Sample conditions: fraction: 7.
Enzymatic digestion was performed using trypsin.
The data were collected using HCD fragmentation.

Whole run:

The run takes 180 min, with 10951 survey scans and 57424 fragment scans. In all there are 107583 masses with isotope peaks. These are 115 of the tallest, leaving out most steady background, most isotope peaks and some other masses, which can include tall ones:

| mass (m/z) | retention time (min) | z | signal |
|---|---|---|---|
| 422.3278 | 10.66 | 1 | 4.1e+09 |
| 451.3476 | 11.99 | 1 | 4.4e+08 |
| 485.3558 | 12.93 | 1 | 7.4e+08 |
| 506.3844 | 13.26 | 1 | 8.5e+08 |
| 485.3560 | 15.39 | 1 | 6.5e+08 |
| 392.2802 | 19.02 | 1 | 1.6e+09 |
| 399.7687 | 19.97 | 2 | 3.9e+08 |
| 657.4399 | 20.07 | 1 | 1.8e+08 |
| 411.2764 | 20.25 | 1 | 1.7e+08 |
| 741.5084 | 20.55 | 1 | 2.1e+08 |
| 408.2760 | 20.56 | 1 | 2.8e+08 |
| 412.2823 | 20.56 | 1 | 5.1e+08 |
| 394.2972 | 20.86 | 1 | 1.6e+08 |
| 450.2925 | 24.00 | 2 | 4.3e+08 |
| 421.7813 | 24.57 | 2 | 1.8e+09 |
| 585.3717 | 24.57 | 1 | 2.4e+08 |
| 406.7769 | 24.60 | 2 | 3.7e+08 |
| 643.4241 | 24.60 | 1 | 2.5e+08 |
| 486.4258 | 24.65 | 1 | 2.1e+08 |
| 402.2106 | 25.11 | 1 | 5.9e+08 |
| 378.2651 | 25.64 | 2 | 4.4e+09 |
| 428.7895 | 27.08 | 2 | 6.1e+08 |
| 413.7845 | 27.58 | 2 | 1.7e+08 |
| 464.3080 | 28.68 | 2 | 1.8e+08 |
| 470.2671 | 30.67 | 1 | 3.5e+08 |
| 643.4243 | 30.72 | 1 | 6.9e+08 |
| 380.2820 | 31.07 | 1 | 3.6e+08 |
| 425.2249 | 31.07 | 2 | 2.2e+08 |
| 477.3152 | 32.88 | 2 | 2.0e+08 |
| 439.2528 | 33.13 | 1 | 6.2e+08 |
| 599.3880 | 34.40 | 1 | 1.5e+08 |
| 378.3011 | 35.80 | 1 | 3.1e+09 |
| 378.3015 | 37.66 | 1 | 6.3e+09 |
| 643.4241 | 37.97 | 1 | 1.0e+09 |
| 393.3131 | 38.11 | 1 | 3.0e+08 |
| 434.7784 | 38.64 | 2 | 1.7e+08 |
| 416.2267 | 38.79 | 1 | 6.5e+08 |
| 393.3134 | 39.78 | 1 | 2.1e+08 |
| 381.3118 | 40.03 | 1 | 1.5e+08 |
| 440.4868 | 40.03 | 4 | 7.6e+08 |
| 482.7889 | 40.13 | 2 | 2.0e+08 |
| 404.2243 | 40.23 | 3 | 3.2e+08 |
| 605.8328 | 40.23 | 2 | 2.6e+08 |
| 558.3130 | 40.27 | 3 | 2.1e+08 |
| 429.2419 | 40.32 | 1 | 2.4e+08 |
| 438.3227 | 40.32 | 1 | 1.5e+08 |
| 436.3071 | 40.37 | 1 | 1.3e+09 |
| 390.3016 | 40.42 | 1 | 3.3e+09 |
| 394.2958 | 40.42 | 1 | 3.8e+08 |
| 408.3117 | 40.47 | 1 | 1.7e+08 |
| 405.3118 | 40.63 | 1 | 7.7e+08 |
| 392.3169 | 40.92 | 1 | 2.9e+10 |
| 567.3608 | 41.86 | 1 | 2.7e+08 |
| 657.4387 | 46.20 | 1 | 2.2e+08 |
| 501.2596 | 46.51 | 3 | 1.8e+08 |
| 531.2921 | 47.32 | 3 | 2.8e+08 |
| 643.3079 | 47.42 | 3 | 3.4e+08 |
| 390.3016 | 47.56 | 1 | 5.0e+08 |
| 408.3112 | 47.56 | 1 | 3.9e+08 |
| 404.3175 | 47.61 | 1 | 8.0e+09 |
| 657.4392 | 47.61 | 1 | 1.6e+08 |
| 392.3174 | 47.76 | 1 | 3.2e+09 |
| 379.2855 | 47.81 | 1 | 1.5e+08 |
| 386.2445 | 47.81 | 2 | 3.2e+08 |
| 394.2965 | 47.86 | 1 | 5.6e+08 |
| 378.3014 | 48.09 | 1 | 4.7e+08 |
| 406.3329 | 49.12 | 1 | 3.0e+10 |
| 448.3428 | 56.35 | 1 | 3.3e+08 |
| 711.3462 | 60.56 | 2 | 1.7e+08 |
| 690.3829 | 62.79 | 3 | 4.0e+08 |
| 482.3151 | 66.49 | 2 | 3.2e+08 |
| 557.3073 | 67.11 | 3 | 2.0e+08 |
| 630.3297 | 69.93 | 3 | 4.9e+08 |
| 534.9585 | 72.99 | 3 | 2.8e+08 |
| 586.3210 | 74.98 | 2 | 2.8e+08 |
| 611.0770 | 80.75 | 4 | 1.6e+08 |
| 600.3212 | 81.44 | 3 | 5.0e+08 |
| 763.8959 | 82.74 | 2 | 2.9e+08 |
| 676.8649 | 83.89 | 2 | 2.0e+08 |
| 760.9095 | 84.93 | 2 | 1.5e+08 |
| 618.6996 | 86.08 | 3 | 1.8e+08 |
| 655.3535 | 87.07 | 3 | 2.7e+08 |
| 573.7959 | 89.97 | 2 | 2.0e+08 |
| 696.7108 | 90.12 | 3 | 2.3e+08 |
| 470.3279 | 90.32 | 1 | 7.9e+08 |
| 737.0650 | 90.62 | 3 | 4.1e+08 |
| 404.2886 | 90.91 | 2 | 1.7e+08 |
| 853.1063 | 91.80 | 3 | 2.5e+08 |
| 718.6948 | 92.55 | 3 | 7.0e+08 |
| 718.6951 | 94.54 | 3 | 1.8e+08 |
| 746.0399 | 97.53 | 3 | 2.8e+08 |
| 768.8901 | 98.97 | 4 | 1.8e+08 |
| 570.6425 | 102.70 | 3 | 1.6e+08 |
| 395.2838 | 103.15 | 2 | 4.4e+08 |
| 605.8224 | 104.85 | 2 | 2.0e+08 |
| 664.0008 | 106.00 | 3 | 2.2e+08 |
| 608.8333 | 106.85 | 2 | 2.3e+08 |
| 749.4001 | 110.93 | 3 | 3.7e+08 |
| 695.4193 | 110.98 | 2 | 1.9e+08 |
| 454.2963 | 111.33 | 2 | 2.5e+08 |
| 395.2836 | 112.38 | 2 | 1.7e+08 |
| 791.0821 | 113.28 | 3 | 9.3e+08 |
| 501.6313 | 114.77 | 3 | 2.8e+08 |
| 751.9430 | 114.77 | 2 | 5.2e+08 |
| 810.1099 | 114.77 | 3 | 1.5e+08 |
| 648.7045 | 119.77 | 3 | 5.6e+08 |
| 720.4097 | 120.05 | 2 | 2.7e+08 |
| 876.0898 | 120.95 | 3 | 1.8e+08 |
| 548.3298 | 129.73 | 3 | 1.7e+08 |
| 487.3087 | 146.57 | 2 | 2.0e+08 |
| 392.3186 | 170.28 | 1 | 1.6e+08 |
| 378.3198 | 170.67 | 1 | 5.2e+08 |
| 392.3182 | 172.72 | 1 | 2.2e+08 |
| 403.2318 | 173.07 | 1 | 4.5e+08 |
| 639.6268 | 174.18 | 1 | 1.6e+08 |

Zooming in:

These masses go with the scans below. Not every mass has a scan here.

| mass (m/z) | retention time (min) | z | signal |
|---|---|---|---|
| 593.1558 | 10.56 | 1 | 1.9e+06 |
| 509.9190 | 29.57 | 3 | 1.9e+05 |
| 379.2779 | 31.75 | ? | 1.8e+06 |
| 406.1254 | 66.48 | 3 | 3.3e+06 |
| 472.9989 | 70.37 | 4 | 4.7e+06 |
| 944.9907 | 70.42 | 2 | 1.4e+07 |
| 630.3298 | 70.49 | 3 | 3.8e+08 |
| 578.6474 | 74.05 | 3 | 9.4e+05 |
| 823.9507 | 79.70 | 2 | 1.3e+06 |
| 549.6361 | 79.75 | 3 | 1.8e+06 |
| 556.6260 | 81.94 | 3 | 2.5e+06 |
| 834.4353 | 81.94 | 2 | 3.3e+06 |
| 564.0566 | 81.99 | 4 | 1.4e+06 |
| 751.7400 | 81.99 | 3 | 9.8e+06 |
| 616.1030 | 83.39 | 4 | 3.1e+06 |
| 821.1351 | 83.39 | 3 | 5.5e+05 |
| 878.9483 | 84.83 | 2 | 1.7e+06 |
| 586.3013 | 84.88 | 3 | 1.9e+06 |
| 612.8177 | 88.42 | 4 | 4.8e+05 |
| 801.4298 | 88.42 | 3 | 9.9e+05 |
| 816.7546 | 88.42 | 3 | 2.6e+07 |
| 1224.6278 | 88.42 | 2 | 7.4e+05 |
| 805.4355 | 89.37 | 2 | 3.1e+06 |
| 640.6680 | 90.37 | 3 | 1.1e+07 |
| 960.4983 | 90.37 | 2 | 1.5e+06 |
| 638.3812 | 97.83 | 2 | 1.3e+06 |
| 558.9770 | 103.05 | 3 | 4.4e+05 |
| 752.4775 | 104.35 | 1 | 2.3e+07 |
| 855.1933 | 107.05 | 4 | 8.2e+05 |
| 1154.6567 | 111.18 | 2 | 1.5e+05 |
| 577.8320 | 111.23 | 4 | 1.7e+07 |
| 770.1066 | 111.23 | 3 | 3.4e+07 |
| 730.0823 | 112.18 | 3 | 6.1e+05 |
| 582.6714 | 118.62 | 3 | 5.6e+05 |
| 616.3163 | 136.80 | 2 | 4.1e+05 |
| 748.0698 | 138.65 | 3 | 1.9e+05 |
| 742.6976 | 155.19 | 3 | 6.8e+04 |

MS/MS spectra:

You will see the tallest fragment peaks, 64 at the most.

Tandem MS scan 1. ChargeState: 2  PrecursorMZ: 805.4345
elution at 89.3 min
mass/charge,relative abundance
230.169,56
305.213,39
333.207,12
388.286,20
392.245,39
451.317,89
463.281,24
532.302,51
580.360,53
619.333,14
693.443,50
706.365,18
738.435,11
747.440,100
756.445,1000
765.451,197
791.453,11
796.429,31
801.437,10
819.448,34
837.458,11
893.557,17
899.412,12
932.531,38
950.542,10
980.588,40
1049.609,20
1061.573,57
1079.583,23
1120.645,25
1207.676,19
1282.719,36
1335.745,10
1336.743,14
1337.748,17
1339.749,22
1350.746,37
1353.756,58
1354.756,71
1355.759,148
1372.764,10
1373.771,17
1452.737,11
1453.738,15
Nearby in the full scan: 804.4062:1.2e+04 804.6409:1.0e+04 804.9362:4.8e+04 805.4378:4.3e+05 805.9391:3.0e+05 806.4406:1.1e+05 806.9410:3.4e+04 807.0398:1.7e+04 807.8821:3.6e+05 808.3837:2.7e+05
Peak annotations: none
Peptide candidates: unknown

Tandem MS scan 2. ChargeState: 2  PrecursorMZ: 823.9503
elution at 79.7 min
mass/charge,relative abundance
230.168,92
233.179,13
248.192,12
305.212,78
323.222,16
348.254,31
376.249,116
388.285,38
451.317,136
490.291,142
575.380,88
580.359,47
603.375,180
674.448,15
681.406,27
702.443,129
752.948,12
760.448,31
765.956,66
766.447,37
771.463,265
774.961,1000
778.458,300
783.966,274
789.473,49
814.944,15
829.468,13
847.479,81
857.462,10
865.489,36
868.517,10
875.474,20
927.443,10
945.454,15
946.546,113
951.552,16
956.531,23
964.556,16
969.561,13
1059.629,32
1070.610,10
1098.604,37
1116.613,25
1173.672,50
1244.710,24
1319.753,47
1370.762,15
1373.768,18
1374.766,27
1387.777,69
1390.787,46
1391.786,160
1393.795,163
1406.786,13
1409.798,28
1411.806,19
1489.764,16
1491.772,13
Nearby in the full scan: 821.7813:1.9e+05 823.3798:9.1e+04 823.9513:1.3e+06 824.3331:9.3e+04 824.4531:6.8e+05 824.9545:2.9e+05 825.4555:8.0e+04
Peak annotations: 305.212 -> tag ion, 348.254 -> a1, 376.249 -> b1, 451.317 -> y1, 490.291 -> b2, 575.380 -> a3, 580.359 -> y2, 603.375 -> b3, 674.448 -> a4, 681.406 -> y3, 702.443 -> b4, 760.448 -> y4-H2O, 771.463 -> b5-H3PO4, 774.961 -> precursor-H3PO4^2, 778.458 -> y4, 814.944 -> precursor-H2O^2, 847.479 -> y5-H3PO4, 868.517 -> b6-H3PO4, 927.443 -> y5-H2O, 945.454 -> y5, 946.546 -> y6-H3PO4, 969.561 -> b7-H3PO4, 1059.629 -> y7-H3PO4, 1098.604 -> b8-H3PO4, 1173.672 -> y8-H3PO4
Peptide candidates:
1) [TMTpro]-ANIVS[Phospho]PTEK[TMTpro] - 0.98

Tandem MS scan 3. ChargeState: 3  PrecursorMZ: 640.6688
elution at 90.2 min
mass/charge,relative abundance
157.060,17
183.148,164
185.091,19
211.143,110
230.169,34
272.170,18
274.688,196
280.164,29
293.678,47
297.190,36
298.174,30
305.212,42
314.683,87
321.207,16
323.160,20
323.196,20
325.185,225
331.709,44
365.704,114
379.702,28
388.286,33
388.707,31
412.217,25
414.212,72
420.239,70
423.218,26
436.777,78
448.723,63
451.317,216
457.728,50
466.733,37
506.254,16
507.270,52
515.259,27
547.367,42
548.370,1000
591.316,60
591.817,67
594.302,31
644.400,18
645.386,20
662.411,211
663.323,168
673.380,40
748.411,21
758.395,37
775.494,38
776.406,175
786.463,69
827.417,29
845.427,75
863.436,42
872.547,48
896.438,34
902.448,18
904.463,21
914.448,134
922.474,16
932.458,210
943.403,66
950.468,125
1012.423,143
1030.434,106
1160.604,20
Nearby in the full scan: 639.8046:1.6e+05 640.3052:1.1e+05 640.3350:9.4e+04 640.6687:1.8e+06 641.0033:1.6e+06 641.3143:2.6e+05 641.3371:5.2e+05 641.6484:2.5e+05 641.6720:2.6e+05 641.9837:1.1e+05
Peak annotations: 183.148 -> int PL-CO, 185.091 -> int SP, 211.143 -> int PL, 274.688 -> y2^2, 280.164 -> int SPL-H2O, 298.174 -> int SPL, 305.212 -> tag ion, 323.196 -> y3-NH3^2, 325.185 -> int PLN, 331.709 -> y3^2, 412.217 -> int SPLN, 420.239 -> b1, 436.777 -> y5^2, 451.317 -> y1, 507.270 -> b2, 548.370 -> y2, 594.302 -> b3, 644.400 -> y3-H2O, 645.386 -> y3-NH3, 662.411 -> y3, 663.323 -> b4-H3PO4, 775.494 -> y4, 776.406 -> b5-H3PO4, 863.436 -> b6-H3PO4, 872.547 -> y5, 943.403 -> b6-H2O, 950.468 -> b7-H3PO4, 1030.434 -> b7-H2O, 1160.604 -> b9-H3PO4
Peptide candidates:
1) [TMTpro]-DSSS[Phospho]LSSPLNPK[TMTpro] - 0.95

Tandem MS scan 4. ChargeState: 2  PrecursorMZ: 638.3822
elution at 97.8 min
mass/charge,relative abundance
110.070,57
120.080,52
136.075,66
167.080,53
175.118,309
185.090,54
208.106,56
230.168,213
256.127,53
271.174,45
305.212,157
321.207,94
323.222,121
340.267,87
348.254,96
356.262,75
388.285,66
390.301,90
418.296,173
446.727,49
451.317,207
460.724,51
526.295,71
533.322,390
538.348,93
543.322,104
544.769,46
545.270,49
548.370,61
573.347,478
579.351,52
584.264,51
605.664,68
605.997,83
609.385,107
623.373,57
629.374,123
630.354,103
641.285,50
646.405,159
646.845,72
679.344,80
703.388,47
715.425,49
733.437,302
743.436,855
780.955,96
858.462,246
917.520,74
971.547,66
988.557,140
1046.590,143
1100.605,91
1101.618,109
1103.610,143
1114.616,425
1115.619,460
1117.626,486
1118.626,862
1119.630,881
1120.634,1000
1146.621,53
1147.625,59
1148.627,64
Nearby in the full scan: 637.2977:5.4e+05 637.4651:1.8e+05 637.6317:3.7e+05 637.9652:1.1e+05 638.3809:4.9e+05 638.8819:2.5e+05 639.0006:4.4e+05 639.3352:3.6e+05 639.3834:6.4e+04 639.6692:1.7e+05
Peak annotations: 175.118 -> y1, 256.127 -> int PSA, 271.174 -> y2-NH3, 305.212 -> tag ion, 390.301 -> a1, 418.296 -> b1, 526.295 -> y5-NH3, 533.322 -> b2, 543.322 -> y5, 629.374 -> precursor-H2O^2, 630.354 -> y6, 646.405 -> b3, 715.425 -> b4-H2O, 733.437 -> b4, 743.436 -> y7, 858.462 -> y8, 917.520 -> b6, 988.557 -> b7
Peptide candidates:
1) [TMTpro]-IDISPSALR - 0.99

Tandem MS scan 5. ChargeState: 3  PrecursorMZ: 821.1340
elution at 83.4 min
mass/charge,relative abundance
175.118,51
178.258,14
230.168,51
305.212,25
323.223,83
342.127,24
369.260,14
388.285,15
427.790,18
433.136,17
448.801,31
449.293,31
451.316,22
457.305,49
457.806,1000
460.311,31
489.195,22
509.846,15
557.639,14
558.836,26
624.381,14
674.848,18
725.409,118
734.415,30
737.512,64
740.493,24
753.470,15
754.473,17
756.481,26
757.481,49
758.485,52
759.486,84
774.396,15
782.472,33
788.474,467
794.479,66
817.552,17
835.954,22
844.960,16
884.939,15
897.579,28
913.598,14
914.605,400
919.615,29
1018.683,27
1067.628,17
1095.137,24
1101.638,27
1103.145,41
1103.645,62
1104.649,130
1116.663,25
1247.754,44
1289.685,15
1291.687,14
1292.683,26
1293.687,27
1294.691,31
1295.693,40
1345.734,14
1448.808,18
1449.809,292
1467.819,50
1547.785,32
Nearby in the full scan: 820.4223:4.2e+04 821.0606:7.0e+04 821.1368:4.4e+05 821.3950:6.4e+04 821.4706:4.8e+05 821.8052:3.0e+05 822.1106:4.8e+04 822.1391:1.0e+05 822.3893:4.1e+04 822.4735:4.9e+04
Peak annotations: 175.118 -> y1, 305.212 -> tag ion, 369.260 -> b1^2, 449.293 -> y5-NH3^2, 457.806 -> y5^2, 460.311 -> b3-H3PO4^2, 509.846 -> b4-H3PO4^2, 558.836 -> b4^2, 624.381 -> b7-H3PO4^2, 725.409 -> b9-H3PO4^2, 737.512 -> b1, 740.493 -> int PPLK[TMTpro], 774.396 -> b9^2, 788.474 -> precursor-H3PO4^3, 817.552 -> y4, 897.579 -> y5-NH3, 914.605 -> y5, 919.615 -> b3-H3PO4, 1018.683 -> b4-H3PO4, 1116.663 -> b4, 1247.754 -> b7-H3PO4, 1345.734 -> b7, 1449.809 -> b9-H3PO4, 1547.785 -> b9
Peptide candidates:
1) [TMTpro]-K[TMTpro]LS[Phospho]VGGDSDPPLK[TMTpro]R - 0.98

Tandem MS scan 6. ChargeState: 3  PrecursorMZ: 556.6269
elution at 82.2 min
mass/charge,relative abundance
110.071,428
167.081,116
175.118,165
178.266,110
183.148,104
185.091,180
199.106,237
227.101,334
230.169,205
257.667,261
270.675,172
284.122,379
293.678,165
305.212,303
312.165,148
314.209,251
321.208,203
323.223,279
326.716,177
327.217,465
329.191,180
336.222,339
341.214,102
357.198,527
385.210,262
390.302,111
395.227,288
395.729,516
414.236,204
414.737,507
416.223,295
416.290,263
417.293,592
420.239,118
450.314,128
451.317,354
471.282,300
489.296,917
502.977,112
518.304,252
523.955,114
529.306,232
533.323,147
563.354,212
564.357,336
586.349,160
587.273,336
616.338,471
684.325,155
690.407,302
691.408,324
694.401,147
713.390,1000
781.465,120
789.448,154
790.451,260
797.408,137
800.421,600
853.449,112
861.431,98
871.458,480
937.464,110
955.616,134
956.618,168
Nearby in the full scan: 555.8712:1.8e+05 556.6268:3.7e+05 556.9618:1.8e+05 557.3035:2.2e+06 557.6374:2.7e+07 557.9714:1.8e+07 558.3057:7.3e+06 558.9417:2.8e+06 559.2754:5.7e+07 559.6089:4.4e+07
Peak annotations: 175.118 -> y1, 305.212 -> tag ion, 312.165 -> y3-NH3, 329.191 -> y3, 357.198 -> y7^2, 416.223 -> y4, 489.296 -> b2-H3PO4, 529.306 -> y5, 586.349 -> b3-H3PO4, 587.273 -> b2, 616.338 -> y6, 684.325 -> b3, 713.390 -> y7, 797.408 -> b4, 800.421 -> y8, 853.449 -> y9-H2O, 871.458 -> y9, 937.464 -> b6-H2O
Peptide candidates:
1) [TMTpro]-TT[Phospho]PLASPSLSPGR - 0.75
2) [TMTpro]-T[Phospho]TPLASPSLSPGR - 0.20
These differ only in where the modification sits.

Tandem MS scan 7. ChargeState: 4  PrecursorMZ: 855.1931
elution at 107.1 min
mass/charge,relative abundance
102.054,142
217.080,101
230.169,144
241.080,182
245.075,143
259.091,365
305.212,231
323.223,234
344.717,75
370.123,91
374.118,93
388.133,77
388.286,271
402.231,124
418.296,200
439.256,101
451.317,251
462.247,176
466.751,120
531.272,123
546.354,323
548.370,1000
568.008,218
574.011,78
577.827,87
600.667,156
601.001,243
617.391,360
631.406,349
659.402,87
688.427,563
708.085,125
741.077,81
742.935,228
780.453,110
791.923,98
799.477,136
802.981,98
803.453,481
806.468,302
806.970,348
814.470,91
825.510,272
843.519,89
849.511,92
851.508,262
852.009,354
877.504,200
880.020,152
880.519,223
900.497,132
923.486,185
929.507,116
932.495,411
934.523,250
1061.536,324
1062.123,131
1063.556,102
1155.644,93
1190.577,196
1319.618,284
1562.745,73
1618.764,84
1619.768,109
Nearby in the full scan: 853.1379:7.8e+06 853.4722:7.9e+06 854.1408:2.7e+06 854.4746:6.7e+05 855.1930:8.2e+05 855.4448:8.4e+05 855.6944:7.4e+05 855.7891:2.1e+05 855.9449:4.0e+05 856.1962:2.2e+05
Peak annotations: 102.054 -> imm E, 217.080 -> int DE-CO, 241.080 -> int EE-H2O, 245.075 -> int DE, 259.091 -> int EE, 305.212 -> tag ion, 370.123 -> int EEE-H2O, 374.118 -> int DEE, 388.133 -> int EEE, 418.296 -> b1, 451.317 -> y1, 462.247 -> y5^2, 546.354 -> b2, 548.370 -> y2, 600.667 -> y10^3, 601.001 -> y10^3 iso1, 617.391 -> b3, 631.406 -> y3-H3PO4, 688.427 -> b4, 780.453 -> int PSYK[TMTpro], 802.981 -> y9-H3PO4^2, 803.453 -> b5, 825.510 -> y5-H3PO4, 851.508 -> y10-H3PO4^2, 852.009 -> y10-H3PO4^2 iso1, 877.504 -> int PPSYK[TMTpro], 880.020 -> y11-H3PO4^2, 880.519 -> y11-H3PO4^2 iso1, 900.497 -> y10^2, 923.486 -> y5, 932.495 -> b6, 1061.536 -> b7, 1190.577 -> b8, 1319.618 -> b9, 1618.764 -> b12, 1619.768 -> b12 iso1
Peptide candidates:
1) [TMTpro]-LQAADEEEELEGPPSYK[TMTpro]PPT[Phospho]PK[TMTpro] - 0.99

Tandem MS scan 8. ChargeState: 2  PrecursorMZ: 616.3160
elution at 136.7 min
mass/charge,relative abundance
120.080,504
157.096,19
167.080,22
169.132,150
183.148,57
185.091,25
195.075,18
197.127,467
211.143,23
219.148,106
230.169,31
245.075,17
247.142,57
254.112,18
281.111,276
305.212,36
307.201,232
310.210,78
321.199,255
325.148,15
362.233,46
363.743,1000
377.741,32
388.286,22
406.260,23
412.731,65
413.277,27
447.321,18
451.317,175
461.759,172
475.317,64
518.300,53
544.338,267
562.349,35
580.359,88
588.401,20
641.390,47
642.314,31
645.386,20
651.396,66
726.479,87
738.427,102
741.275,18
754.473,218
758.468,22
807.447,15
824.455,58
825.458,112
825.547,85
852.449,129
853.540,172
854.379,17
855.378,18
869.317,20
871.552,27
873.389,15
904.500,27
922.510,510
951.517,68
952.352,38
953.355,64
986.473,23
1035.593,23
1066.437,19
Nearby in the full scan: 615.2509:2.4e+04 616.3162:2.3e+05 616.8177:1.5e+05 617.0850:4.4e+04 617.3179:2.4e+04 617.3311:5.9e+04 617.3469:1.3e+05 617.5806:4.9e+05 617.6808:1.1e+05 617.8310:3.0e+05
Peak annotations: 120.080 -> imm F, 281.111 -> y2, 305.212 -> tag ion, 310.210 -> int PIV, 362.233 -> b1, 447.321 -> a2, 475.317 -> b2, 544.338 -> b3-H3PO4, 641.390 -> b4-H3PO4, 642.314 -> b3, 754.473 -> b5-H3PO4, 824.455 -> a5, 852.449 -> b5, 853.540 -> b6-H3PO4, 951.517 -> b6
Peptide candidates:
1) [TMTpro]-GIS[Phospho]PIVFD - 0.99

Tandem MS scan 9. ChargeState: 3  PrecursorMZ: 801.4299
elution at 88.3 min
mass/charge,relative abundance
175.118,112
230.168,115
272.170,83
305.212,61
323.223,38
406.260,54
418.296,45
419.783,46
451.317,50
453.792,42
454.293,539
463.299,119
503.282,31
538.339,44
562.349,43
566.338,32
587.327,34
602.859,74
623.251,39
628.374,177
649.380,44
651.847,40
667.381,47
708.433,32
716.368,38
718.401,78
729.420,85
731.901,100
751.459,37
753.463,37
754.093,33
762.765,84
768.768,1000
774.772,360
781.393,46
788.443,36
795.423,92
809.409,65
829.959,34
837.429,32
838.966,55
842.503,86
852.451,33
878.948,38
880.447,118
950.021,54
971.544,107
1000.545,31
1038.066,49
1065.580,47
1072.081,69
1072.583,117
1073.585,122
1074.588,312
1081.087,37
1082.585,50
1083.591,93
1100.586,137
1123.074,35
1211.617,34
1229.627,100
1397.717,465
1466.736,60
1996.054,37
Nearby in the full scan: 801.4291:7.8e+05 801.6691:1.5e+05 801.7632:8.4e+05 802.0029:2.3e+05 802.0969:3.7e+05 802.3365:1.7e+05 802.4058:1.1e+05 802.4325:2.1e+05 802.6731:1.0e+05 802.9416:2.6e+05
Peak annotations: 175.118 -> y1, 305.212 -> tag ion, 406.260 -> b1, 419.783 -> b2^2, 454.293 -> b3-H3PO4^2, 503.282 -> b3^2, 538.339 -> b5-H3PO4^2, 587.327 -> b5^2, 602.859 -> b6-H3PO4^2, 628.374 -> y6, 651.847 -> b6^2, 667.381 -> b7-H3PO4^2, 716.368 -> b7^2, 729.420 -> y7, 731.901 -> b8-H3PO4^2, 768.768 -> precursor-H3PO4^3, 788.443 -> b9-H3PO4^2, 795.423 -> precursor-H2O^3, 837.429 -> b9^2, 838.966 -> b10-H3PO4^2, 842.503 -> y8, 878.948 -> b10-H2O^2, 950.021 -> y15-H3PO4^2, 971.544 -> y9, 1082.585 -> y10-H2O, 1100.586 -> y10, 1211.617 -> y11-H2O, 1229.627 -> y11, 1397.717 -> y13, 1466.736 -> y14-H3PO4
Peptide candidates:
1) [TMTpro]-TK[TMTpro]S[Phospho]PAEEELTPSAVVR - 0.99

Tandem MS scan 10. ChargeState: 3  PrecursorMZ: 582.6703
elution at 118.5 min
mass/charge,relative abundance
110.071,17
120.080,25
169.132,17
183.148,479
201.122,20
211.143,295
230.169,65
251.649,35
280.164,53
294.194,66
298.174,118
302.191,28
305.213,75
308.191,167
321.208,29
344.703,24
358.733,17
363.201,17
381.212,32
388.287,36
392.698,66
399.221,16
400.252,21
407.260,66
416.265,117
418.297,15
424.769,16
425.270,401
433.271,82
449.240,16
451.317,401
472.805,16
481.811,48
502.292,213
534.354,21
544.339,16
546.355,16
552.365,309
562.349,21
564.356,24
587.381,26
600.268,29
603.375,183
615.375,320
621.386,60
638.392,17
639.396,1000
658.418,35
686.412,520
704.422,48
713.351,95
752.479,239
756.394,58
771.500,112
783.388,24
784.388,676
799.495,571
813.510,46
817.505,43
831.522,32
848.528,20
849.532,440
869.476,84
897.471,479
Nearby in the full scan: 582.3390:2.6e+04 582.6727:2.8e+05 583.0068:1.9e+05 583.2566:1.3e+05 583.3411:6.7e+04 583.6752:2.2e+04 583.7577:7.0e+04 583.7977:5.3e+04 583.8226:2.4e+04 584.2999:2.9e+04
Peak annotations: 183.148 -> int LP-CO, 201.122 -> int LS, 211.143 -> int LP, 280.164 -> int PLS-H2O, 298.174 -> int PLS, 305.213 -> tag ion, 399.221 -> int PLST, 416.265 -> y5-H2O^2, 425.270 -> y5^2, 433.271 -> b1, 451.317 -> y1, 472.805 -> y6-H2O^2, 481.811 -> y6^2, 502.292 -> b2-H3PO4, 534.354 -> y2-H2O, 552.365 -> y2, 600.268 -> b2, 615.375 -> b3-H3PO4, 621.386 -> y3-H2O, 639.396 -> y3, 686.412 -> b4-H3PO4, 713.351 -> b3, 752.479 -> y4, 756.394 -> a4, 784.388 -> b4, 799.495 -> b5-H3PO4, 831.522 -> y5-H2O, 849.532 -> y5, 869.476 -> a5, 897.471 -> b5
Peptide candidates:
1) [TMTpro]-QS[Phospho]LALPLSTK[TMTpro] - 0.99

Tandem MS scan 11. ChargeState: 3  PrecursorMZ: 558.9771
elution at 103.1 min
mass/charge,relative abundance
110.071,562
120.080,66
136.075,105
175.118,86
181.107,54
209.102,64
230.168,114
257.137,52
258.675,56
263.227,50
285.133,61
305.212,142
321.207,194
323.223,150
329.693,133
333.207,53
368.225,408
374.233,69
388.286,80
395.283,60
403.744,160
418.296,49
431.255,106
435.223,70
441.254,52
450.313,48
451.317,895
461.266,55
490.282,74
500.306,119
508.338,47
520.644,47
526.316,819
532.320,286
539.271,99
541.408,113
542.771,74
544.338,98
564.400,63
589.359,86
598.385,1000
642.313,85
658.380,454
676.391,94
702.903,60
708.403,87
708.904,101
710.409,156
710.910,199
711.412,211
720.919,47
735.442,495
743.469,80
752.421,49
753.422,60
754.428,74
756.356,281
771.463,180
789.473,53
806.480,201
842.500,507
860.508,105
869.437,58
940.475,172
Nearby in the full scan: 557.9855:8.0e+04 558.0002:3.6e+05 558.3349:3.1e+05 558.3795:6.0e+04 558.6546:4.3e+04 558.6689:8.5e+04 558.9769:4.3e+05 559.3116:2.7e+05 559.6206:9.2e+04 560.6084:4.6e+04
Peak annotations: 110.071 -> imm H, 120.080 -> imm F, 181.107 -> int AH-CO, 209.102 -> int AH, 257.137 -> int HF-CO, 285.133 -> int HF, 305.212 -> tag ion, 368.225 -> y3^2, 403.744 -> y4^2, 431.255 -> b2-H3PO4, 451.317 -> y1, 490.282 -> b7-H3PO4^2, 526.316 -> precursor-H3PO4^3, 539.271 -> b7^2, 544.338 -> b3-H3PO4, 598.385 -> y2, 642.313 -> b3, 658.380 -> b4-H3PO4, 735.442 -> y3, 756.356 -> b4, 771.463 -> b5-H3PO4, 806.480 -> y4, 842.500 -> b6-H3PO4, 869.437 -> b5, 940.475 -> b6
Peptide candidates:
1) [TMTpro]-S[Phospho]GLNIAHFK[TMTpro] - 0.99

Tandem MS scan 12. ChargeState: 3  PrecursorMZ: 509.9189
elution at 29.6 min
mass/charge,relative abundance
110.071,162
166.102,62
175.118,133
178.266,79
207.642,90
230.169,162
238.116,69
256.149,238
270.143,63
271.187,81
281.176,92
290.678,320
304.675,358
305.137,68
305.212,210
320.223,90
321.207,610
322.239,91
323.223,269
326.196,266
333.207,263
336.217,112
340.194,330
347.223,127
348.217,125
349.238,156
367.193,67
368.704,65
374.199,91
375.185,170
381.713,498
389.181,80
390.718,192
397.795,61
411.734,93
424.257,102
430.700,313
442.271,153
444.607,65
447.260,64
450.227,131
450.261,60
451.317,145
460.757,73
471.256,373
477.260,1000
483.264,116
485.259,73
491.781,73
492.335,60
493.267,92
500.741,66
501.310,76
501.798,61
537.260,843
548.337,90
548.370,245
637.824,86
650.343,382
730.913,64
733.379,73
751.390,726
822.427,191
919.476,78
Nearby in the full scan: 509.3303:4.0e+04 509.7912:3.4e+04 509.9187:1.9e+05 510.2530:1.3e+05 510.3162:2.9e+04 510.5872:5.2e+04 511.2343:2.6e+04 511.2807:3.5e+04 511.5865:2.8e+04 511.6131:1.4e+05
Peak annotations: 110.071 -> imm H, 175.118 -> y1, 256.149 -> b2-H3PO4^2, 270.143 -> int PAT, 304.675 -> b3-H3PO4^2, 305.137 -> b2^2, 305.212 -> tag ion, 340.194 -> b4-H3PO4^2, 367.193 -> y7-H2O^2, 375.185 -> int ISSS, 389.181 -> b4^2, 390.718 -> b5-H3PO4^2, 430.700 -> b5-H2O^2, 442.271 -> b1, 447.260 -> b6-H3PO4^2, 450.227 -> y4, 477.260 -> precursor-H3PO4^3, 537.260 -> y5, 650.343 -> y6, 733.379 -> y7-H2O, 751.390 -> y7, 822.427 -> y8, 919.476 -> y9
Peptide candidates:
1) [TMTpro]-HS[Phospho]PATISSSTR - 0.99

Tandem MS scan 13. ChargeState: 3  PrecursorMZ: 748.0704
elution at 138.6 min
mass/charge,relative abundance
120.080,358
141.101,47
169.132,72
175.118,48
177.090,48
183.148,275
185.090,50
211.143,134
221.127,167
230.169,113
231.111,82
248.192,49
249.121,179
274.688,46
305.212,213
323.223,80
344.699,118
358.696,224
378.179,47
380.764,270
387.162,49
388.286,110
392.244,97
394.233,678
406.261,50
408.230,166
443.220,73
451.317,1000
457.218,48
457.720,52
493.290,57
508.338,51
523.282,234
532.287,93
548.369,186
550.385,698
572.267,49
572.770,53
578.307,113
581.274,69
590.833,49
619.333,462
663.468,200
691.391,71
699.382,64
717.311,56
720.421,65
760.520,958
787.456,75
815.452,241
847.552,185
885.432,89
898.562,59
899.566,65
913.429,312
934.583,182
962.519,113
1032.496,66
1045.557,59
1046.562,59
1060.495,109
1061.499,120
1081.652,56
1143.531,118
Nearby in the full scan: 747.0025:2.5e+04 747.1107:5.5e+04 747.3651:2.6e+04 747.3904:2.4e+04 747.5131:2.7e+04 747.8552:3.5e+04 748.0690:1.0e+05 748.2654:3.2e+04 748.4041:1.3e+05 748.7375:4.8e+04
Peak annotations: 120.080 -> imm F, 183.148 -> int PI-CO, 185.090 -> int SP, 211.143 -> int PI, 221.127 -> int FT-CO, 231.111 -> int FT-H2O, 249.121 -> int FT, 305.212 -> tag ion, 380.764 -> y4^2, 392.244 -> b1, 451.317 -> y1, 493.290 -> b2, 550.385 -> y2, 619.333 -> b4-H3PO4, 663.468 -> y3, 717.311 -> b4, 760.520 -> y4, 815.452 -> b6-H3PO4, 847.552 -> y5, 885.432 -> a6, 913.429 -> b6, 934.583 -> y6, 962.519 -> b7-H3PO4, 1032.496 -> a7, 1060.495 -> b7, 1061.499 -> b7 iso1, 1081.652 -> y7, 1143.531 -> b8-H2O
Peptide candidates:
1) [TMTpro]-STGS[Phospho]PVFTFSSPIVK[TMTpro] - 0.99

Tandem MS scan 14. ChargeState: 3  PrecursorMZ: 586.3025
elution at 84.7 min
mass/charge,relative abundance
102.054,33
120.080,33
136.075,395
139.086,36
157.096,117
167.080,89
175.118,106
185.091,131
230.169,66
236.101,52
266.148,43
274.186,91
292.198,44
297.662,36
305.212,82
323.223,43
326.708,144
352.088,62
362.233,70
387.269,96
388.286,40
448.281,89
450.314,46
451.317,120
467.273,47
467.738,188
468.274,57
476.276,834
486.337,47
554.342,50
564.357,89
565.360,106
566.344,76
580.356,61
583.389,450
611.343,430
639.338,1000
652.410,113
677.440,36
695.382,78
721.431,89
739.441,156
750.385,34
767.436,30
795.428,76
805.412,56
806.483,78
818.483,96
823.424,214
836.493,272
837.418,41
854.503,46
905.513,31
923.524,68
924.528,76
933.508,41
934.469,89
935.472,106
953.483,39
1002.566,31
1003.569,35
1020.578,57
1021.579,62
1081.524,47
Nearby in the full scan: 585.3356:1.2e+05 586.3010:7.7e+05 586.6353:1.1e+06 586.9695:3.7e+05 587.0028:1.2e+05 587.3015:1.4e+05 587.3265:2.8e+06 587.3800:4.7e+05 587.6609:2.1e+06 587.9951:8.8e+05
Peak annotations: 136.075 -> imm Y, 157.096 -> int PS-CO, 167.080 -> int PS-H2O, 175.118 -> y1, 185.091 -> int PS, 274.186 -> y2, 292.198 -> y5^2, 305.212 -> tag ion, 326.708 -> y6-H3PO4^2, 352.088 -> int PSS[Phospho], 362.233 -> b1, 387.269 -> y3, 448.281 -> a2, 467.738 -> y8^2, 476.276 -> b2, 486.337 -> y4, 583.389 -> y5, 611.343 -> a3, 639.338 -> b3, 652.410 -> y6-H3PO4, 739.441 -> y7-H3PO4, 750.385 -> y6, 795.428 -> a5, 805.412 -> b5-H2O, 823.424 -> b5, 836.493 -> y8-H3PO4, 837.418 -> y7, 923.524 -> y9-H3PO4, 924.528 -> y9-H3PO4 iso1, 934.469 -> y8, 935.472 -> y8 iso1, 1020.578 -> y10-H3PO4, 1021.579 -> y10-H3PO4 iso1
Peptide candidates:
1) [TMTpro]-GNYPSPSS[Phospho]PVIVR - 0.99

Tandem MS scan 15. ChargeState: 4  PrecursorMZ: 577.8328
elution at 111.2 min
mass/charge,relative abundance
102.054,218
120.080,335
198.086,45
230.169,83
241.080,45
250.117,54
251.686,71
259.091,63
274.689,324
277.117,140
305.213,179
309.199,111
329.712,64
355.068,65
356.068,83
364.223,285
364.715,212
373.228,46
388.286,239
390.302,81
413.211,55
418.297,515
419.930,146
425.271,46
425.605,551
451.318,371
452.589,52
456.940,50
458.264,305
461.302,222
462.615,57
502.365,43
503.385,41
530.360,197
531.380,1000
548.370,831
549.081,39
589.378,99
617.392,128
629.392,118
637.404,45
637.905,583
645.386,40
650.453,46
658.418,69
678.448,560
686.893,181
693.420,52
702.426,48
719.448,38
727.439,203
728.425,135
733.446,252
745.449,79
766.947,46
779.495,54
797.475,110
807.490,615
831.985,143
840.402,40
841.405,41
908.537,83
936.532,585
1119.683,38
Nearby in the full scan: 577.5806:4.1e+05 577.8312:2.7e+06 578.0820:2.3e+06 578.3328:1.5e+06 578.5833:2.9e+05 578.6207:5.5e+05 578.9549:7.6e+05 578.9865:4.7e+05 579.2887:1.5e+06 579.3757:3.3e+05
Peak annotations: 102.054 -> imm E, 120.080 -> imm F, 241.080 -> int EE-H2O, 259.091 -> int EE, 274.689 -> y2^2, 277.117 -> int FE, 305.213 -> tag ion, 309.199 -> y3-H3PO4^2, 373.228 -> y4-H3PO4^2, 390.302 -> a1, 413.211 -> y4-H2O^2, 418.297 -> b1, 451.318 -> y1, 458.264 -> y6^3, 503.385 -> a2, 530.360 -> y2-H2O, 531.380 -> b2, 548.370 -> y2, 589.378 -> y5-H3PO4^2, 617.392 -> y3-H3PO4, 637.905 -> y6-H3PO4^2, 650.453 -> a3, 658.418 -> int PK[TMTpro]Q, 678.448 -> b3, 686.893 -> y6^2, 702.426 -> y7-H3PO4^2, 733.446 -> b7^2, 745.449 -> y4-H3PO4, 766.947 -> y8-H3PO4^2, 779.495 -> a4, 797.475 -> b8^2, 807.490 -> b4, 831.985 -> b9-H3PO4^2, 908.537 -> a5, 936.532 -> b5
Peptide candidates:
1) [TMTpro]-LIFEEPK[TMTpro]QS[Phospho]PK[TMTpro] - 0.99

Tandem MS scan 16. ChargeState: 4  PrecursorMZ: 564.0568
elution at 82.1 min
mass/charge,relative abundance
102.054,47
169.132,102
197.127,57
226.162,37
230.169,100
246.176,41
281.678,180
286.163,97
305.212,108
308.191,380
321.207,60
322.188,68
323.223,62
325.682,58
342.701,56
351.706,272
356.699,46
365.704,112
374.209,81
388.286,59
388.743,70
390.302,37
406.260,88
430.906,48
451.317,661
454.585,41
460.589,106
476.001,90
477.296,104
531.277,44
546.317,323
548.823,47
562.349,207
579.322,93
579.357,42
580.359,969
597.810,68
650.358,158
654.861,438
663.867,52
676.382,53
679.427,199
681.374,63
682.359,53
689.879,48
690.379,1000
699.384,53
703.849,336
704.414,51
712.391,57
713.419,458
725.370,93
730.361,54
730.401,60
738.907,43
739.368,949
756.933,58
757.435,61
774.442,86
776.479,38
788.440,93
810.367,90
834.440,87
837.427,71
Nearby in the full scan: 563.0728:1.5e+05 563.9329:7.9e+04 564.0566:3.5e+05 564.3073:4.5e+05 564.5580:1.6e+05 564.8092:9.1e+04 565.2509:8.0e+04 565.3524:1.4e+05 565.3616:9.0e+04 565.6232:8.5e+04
Peak annotations: 102.054 -> imm E, 169.132 -> int PV-CO, 197.127 -> int PV, 226.162 -> y1^2, 281.678 -> y2-H2O^2, 305.212 -> tag ion, 388.743 -> y4^2, 406.260 -> b1, 451.317 -> y1, 477.296 -> b2, 546.317 -> b3-H3PO4, 548.823 -> b8-H3PO4^2, 562.349 -> y2-H2O, 579.322 -> int PLRPD, 580.359 -> y2, 597.810 -> b8^2, 650.358 -> int PLRPDA, 654.861 -> b10-H3PO4^2, 679.427 -> y3, 690.379 -> b11-H3PO4^2, 703.849 -> b10^2, 704.414 -> y10-H2O^2, 713.419 -> y10^2, 730.361 -> b11-H2O^2, 730.401 -> b5-H3PO4, 738.907 -> b12-H3PO4^2, 739.368 -> b11^2, 756.933 -> y11^2, 757.435 -> y11^2 iso1, 776.479 -> y4, 788.440 -> b13-H3PO4^2, 810.367 -> b5-H2O, 837.427 -> b13^2
Peptide candidates:
1) [TMTpro]-TAS[Phospho]PSPLRPDAPVEK[TMTpro] - 0.98

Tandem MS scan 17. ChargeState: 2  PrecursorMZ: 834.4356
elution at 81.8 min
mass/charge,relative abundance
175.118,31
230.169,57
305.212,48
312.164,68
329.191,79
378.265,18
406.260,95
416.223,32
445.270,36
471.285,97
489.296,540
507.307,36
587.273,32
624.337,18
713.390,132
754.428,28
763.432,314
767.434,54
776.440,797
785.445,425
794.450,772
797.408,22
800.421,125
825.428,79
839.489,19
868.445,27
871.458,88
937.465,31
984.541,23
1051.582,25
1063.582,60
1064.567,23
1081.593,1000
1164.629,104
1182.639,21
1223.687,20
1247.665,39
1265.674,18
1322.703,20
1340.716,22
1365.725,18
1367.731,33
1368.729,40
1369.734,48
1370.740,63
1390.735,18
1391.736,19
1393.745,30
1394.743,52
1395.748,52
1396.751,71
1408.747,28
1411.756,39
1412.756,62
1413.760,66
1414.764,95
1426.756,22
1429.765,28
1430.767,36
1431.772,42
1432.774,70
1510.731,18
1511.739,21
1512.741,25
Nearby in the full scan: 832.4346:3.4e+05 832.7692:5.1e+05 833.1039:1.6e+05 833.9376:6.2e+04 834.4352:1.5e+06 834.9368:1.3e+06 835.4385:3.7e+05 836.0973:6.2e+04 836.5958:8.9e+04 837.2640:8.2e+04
Peak annotations: 175.118 -> y1, 305.212 -> tag ion, 312.164 -> y3-NH3, 329.191 -> y3, 378.265 -> a1, 406.260 -> b1, 416.223 -> y4, 489.296 -> b2-H3PO4, 587.273 -> b2, 713.390 -> y7, 785.445 -> precursor-H3PO4^2, 797.408 -> b4, 800.421 -> y8, 825.428 -> precursor-H2O^2, 868.445 -> b5, 871.458 -> y9, 937.465 -> b6-H2O, 984.541 -> y10, 1063.582 -> y11-H2O, 1064.567 -> y11-NH3, 1081.593 -> y11, 1164.629 -> y12-H3PO4
Peptide candidates:
1) [TMTpro]-TT[Phospho]PLASPSLSPGR - 0.98

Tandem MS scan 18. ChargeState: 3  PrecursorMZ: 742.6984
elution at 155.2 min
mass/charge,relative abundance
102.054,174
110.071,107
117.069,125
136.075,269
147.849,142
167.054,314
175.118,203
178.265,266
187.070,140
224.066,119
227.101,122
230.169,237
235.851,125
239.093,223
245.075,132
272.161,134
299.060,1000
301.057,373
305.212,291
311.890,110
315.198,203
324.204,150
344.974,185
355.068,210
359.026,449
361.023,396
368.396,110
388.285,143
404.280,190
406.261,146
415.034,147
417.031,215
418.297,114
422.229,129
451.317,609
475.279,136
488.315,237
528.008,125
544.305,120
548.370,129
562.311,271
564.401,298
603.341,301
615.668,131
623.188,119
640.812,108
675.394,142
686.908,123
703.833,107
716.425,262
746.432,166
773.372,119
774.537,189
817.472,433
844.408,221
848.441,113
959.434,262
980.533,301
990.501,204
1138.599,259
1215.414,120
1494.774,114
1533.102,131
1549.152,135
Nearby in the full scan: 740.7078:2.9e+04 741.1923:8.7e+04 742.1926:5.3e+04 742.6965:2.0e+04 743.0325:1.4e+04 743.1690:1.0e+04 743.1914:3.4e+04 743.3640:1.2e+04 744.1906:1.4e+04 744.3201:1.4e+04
Peak annotations: 102.054 -> imm E, 136.075 -> imm Y, 175.118 -> y1, 272.161 -> int SIA, 305.212 -> tag ion, 406.261 -> b1, 475.279 -> b2-H3PO4, 488.315 -> y4, 562.311 -> b3-H3PO4, 603.341 -> y5, 675.394 -> b4-H3PO4, 716.425 -> y6, 746.432 -> b5-H3PO4, 773.372 -> b4, 817.472 -> y7, 844.408 -> b5, 959.434 -> b6, 980.533 -> y8, 990.501 -> b7-H3PO4, 1138.599 -> y10
Peptide candidates:
1) [TMTpro]-TS[Phospho]SIADEGTYTLDSILR - 0.70
2) [TMTpro]-TSS[Phospho]IADEGTYTLDSILR - 0.30
These differ only in where the modification sits.

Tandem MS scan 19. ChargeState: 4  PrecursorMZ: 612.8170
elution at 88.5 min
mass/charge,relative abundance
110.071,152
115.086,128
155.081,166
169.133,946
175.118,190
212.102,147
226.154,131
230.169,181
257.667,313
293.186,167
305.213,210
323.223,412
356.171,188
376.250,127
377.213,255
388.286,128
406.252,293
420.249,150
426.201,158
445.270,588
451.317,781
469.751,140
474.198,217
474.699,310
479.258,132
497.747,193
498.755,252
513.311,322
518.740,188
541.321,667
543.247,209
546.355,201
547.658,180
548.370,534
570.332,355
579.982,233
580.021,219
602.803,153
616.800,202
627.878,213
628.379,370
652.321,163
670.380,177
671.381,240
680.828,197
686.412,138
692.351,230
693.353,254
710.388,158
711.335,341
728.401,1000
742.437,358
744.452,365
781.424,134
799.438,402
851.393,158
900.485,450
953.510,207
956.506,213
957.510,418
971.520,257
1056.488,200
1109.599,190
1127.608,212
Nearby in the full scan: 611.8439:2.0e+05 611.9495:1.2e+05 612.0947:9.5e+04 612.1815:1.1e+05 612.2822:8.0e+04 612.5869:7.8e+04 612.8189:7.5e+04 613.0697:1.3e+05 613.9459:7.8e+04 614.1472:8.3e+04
Peak annotations: 175.118 -> y1, 212.102 -> int GGP, 305.213 -> tag ion, 376.250 -> b1, 445.270 -> b2-H3PO4, 513.311 -> y5, 543.247 -> b2, 570.332 -> y6, 670.380 -> b5-H3PO4, 671.381 -> y7, 710.388 -> y8-H2O, 711.335 -> b4, 728.401 -> y8, 781.424 -> y9-H2O, 799.438 -> y9, 851.393 -> b6-H2O, 900.485 -> y10, 953.510 -> y23^2, 956.506 -> b9-H3PO4, 971.520 -> y11, 1109.599 -> y13-H2O, 1127.608 -> y13
Peptide candidates:
1) [TMTpro]-AS[Phospho]PAGTAGGPVAGVATAGTGPVAAR - 0.99

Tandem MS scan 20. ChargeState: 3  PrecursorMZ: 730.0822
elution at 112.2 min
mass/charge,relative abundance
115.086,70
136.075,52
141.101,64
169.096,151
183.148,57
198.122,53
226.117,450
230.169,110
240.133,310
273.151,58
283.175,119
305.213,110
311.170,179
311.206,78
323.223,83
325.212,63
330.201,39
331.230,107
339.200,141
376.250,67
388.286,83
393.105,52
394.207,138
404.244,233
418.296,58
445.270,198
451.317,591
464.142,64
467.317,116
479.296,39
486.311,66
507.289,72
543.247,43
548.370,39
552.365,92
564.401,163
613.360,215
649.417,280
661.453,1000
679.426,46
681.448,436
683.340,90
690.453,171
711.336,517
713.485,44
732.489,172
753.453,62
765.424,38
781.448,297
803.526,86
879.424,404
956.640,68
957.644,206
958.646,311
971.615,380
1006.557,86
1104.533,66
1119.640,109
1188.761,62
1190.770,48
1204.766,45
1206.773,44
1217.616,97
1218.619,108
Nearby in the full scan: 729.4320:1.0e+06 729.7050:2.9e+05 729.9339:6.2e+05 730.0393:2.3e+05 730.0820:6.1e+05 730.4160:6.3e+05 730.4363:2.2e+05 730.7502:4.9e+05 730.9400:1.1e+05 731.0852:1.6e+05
Peak annotations: 141.101 -> int PA-CO, 169.096 -> int PA, 198.122 -> int PQ-CO, 226.117 -> int PQ, 240.133 -> int APA, 305.213 -> tag ion, 311.170 -> int PAAA, 331.230 -> y3^2, 339.200 -> int PQI, 376.250 -> b1, 394.207 -> int PAPQ, 445.270 -> b2-H3PO4, 451.317 -> y1, 486.311 -> y7^2, 507.289 -> int PAPQI, 543.247 -> b2, 564.401 -> y2, 613.360 -> b4-H3PO4, 661.453 -> y3, 683.340 -> a4, 711.336 -> b4, 732.489 -> y4, 781.448 -> b6-H3PO4, 803.526 -> y5, 879.424 -> b6, 971.615 -> y7, 1006.557 -> b8-H3PO4, 1104.533 -> b8, 1119.640 -> b9-H3PO4, 1217.616 -> b9, 1218.619 -> b9 iso1
Peptide candidates:
1) [TMTpro]-AS[Phospho]PAPAPQIPAAAPLK[TMTpro] - 0.99

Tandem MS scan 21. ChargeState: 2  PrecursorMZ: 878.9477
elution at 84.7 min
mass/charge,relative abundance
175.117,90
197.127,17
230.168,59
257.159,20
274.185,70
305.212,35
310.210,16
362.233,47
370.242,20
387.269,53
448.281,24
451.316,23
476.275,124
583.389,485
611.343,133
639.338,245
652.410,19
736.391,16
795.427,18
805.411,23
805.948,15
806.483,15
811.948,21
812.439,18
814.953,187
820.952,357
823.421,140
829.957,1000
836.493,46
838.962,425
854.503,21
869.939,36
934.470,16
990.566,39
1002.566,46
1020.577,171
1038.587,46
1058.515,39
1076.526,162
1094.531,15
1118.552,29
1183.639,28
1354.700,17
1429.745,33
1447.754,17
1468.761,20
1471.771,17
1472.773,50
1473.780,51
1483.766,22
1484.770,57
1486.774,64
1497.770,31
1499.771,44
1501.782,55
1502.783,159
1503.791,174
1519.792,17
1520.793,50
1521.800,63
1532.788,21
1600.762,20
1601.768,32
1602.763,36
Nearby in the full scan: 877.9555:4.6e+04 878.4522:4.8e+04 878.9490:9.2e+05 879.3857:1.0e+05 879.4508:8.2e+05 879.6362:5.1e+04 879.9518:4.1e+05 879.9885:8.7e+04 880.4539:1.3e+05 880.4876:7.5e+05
The same neutral mass as scan 14, at another charge and at about the same time. Recurring here: scan 14's b2, b3, b5, y1, y2, y3, y5 and y8.
Peak annotations: 175.117 -> y1, 197.127 -> int PV, 257.159 -> y2-NH3, 274.185 -> y2, 305.212 -> tag ion, 310.210 -> int PVI, 362.233 -> b1, 370.242 -> y3-NH3, 387.269 -> y3, 448.281 -> a2, 476.275 -> b2, 583.389 -> y5, 611.343 -> a3, 639.338 -> b3, 652.410 -> y6-H3PO4, 736.391 -> b4, 795.427 -> a5, 805.411 -> b5-H2O, 823.421 -> b5, 829.957 -> precursor-H3PO4^2, 836.493 -> y8-H3PO4, 869.939 -> precursor-H2O^2, 934.470 -> y8, 1020.577 -> y10-H3PO4, 1076.526 -> b8-H3PO4, 1118.552 -> y10, 1183.639 -> y11-H3PO4
Peptide candidates:
1) [TMTpro]-GNYPSPSS[Phospho]PVIVR - 0.95

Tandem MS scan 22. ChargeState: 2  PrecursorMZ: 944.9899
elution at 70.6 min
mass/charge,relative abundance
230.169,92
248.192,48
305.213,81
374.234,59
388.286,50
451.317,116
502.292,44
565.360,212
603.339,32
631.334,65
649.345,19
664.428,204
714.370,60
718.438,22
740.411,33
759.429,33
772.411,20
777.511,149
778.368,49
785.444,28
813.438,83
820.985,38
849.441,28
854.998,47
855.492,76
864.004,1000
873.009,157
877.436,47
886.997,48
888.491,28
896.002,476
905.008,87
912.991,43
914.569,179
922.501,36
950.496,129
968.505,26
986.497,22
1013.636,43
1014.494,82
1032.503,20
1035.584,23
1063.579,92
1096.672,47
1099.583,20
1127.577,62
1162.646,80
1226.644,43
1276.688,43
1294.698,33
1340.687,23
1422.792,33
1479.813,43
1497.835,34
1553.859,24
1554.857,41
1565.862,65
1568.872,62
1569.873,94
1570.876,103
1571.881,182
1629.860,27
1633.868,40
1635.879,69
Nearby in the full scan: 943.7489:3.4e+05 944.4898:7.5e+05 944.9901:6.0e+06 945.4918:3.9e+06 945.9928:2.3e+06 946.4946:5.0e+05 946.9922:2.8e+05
Peak annotations: 305.213 -> tag ion, 451.317 -> y1, 502.292 -> b2-H3PO4, 565.360 -> y2, 631.334 -> b3-H3PO4, 664.428 -> y3, 777.511 -> y4, 778.368 -> b4-H3PO4, 877.436 -> b5-H3PO4, 896.002 -> precursor-H3PO4^2, 912.991 -> precursor-CH4SO^2, 914.569 -> y5, 1013.636 -> y6, 1014.494 -> b6-H3PO4, 1096.672 -> y7-CH4SO, 1127.577 -> b7-H3PO4, 1226.644 -> b8-H3PO4, 1340.687 -> b9-H3PO4
Peptide candidates:
1) [TMTpro]-S[Phospho]QEM[Oxidation]VHLVNK[TMTpro] - 0.98

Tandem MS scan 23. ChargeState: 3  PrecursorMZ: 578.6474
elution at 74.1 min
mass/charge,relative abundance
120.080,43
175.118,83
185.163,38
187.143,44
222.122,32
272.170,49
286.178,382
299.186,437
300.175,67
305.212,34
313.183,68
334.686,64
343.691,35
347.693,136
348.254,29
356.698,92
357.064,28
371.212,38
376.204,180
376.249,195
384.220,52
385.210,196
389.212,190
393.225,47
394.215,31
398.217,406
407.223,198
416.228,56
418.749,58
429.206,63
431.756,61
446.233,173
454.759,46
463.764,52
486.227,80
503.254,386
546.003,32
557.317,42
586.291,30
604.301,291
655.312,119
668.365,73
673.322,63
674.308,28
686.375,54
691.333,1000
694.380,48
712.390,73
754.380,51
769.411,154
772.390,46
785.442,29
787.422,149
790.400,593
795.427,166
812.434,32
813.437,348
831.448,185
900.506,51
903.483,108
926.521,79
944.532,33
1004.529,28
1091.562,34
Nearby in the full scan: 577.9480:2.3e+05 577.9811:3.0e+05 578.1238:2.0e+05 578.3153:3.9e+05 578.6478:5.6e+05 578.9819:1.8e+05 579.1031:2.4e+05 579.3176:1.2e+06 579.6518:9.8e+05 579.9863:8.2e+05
Peak annotations: none
Peptide candidates: no reliable match

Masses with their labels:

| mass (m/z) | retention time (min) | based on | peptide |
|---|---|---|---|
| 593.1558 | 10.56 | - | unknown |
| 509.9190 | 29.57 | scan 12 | [TMTpro]-HS[Phospho]PATISSSTR |
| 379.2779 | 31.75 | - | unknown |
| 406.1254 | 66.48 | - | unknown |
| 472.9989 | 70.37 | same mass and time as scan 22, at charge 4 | [TMTpro]-S[Phospho]QEM[Oxidation]VHLVNK[TMTpro] |
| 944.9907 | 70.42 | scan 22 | [TMTpro]-S[Phospho]QEM[Oxidation]VHLVNK[TMTpro] |
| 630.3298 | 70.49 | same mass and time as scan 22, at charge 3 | [TMTpro]-S[Phospho]QEM[Oxidation]VHLVNK[TMTpro] |
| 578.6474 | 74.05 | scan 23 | unknown |
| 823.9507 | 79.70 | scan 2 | [TMTpro]-ANIVS[Phospho]PTEK[TMTpro] |
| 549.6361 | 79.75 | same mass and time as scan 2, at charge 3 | [TMTpro]-ANIVS[Phospho]PTEK[TMTpro] |
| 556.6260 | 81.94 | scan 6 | [TMTpro]-TT[Phospho]PLASPSLSPGR (site uncertain) |
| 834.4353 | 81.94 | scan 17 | [TMTpro]-TT[Phospho]PLASPSLSPGR |
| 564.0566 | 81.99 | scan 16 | [TMTpro]-TAS[Phospho]PSPLRPDAPVEK[TMTpro] |
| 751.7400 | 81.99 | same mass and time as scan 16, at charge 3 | [TMTpro]-TAS[Phospho]PSPLRPDAPVEK[TMTpro] |
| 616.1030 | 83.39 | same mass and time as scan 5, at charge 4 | [TMTpro]-K[TMTpro]LS[Phospho]VGGDSDPPLK[TMTpro]R |
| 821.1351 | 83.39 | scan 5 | [TMTpro]-K[TMTpro]LS[Phospho]VGGDSDPPLK[TMTpro]R |
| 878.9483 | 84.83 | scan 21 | [TMTpro]-GNYPSPSS[Phospho]PVIVR |
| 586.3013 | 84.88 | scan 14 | [TMTpro]-GNYPSPSS[Phospho]PVIVR |
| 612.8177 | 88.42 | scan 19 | [TMTpro]-AS[Phospho]PAGTAGGPVAGVATAGTGPVAAR |
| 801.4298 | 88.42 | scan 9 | [TMTpro]-TK[TMTpro]S[Phospho]PAEEELTPSAVVR |
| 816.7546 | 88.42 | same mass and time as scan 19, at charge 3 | [TMTpro]-AS[Phospho]PAGTAGGPVAGVATAGTGPVAAR |
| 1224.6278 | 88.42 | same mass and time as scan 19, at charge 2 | [TMTpro]-AS[Phospho]PAGTAGGPVAGVATAGTGPVAAR |
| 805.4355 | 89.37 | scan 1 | unknown |
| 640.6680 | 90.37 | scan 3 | [TMTpro]-DSSS[Phospho]LSSPLNPK[TMTpro] |
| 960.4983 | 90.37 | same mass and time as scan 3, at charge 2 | [TMTpro]-DSSS[Phospho]LSSPLNPK[TMTpro] |
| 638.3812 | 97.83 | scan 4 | [TMTpro]-IDISPSALR |
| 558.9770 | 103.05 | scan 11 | [TMTpro]-S[Phospho]GLNIAHFK[TMTpro] |
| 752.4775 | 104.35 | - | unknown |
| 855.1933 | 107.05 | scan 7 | [TMTpro]-LQAADEEEELEGPPSYK[TMTpro]PPT[Phospho]PK[TMTpro] |
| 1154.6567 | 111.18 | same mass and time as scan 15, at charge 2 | [TMTpro]-LIFEEPK[TMTpro]QS[Phospho]PK[TMTpro] |
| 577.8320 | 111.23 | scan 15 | [TMTpro]-LIFEEPK[TMTpro]QS[Phospho]PK[TMTpro] |
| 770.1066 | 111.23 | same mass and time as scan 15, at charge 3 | [TMTpro]-LIFEEPK[TMTpro]QS[Phospho]PK[TMTpro] |
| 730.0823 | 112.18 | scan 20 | [TMTpro]-AS[Phospho]PAPAPQIPAAAPLK[TMTpro] |
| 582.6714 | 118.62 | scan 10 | [TMTpro]-QS[Phospho]LALPLSTK[TMTpro] |
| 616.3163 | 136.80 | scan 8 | [TMTpro]-GIS[Phospho]PIVFD |
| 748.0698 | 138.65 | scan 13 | [TMTpro]-STGS[Phospho]PVFTFSSPIVK[TMTpro] |
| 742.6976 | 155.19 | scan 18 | [TMTpro]-TS[Phospho]SIADEGTYTLDSILR (site uncertain) |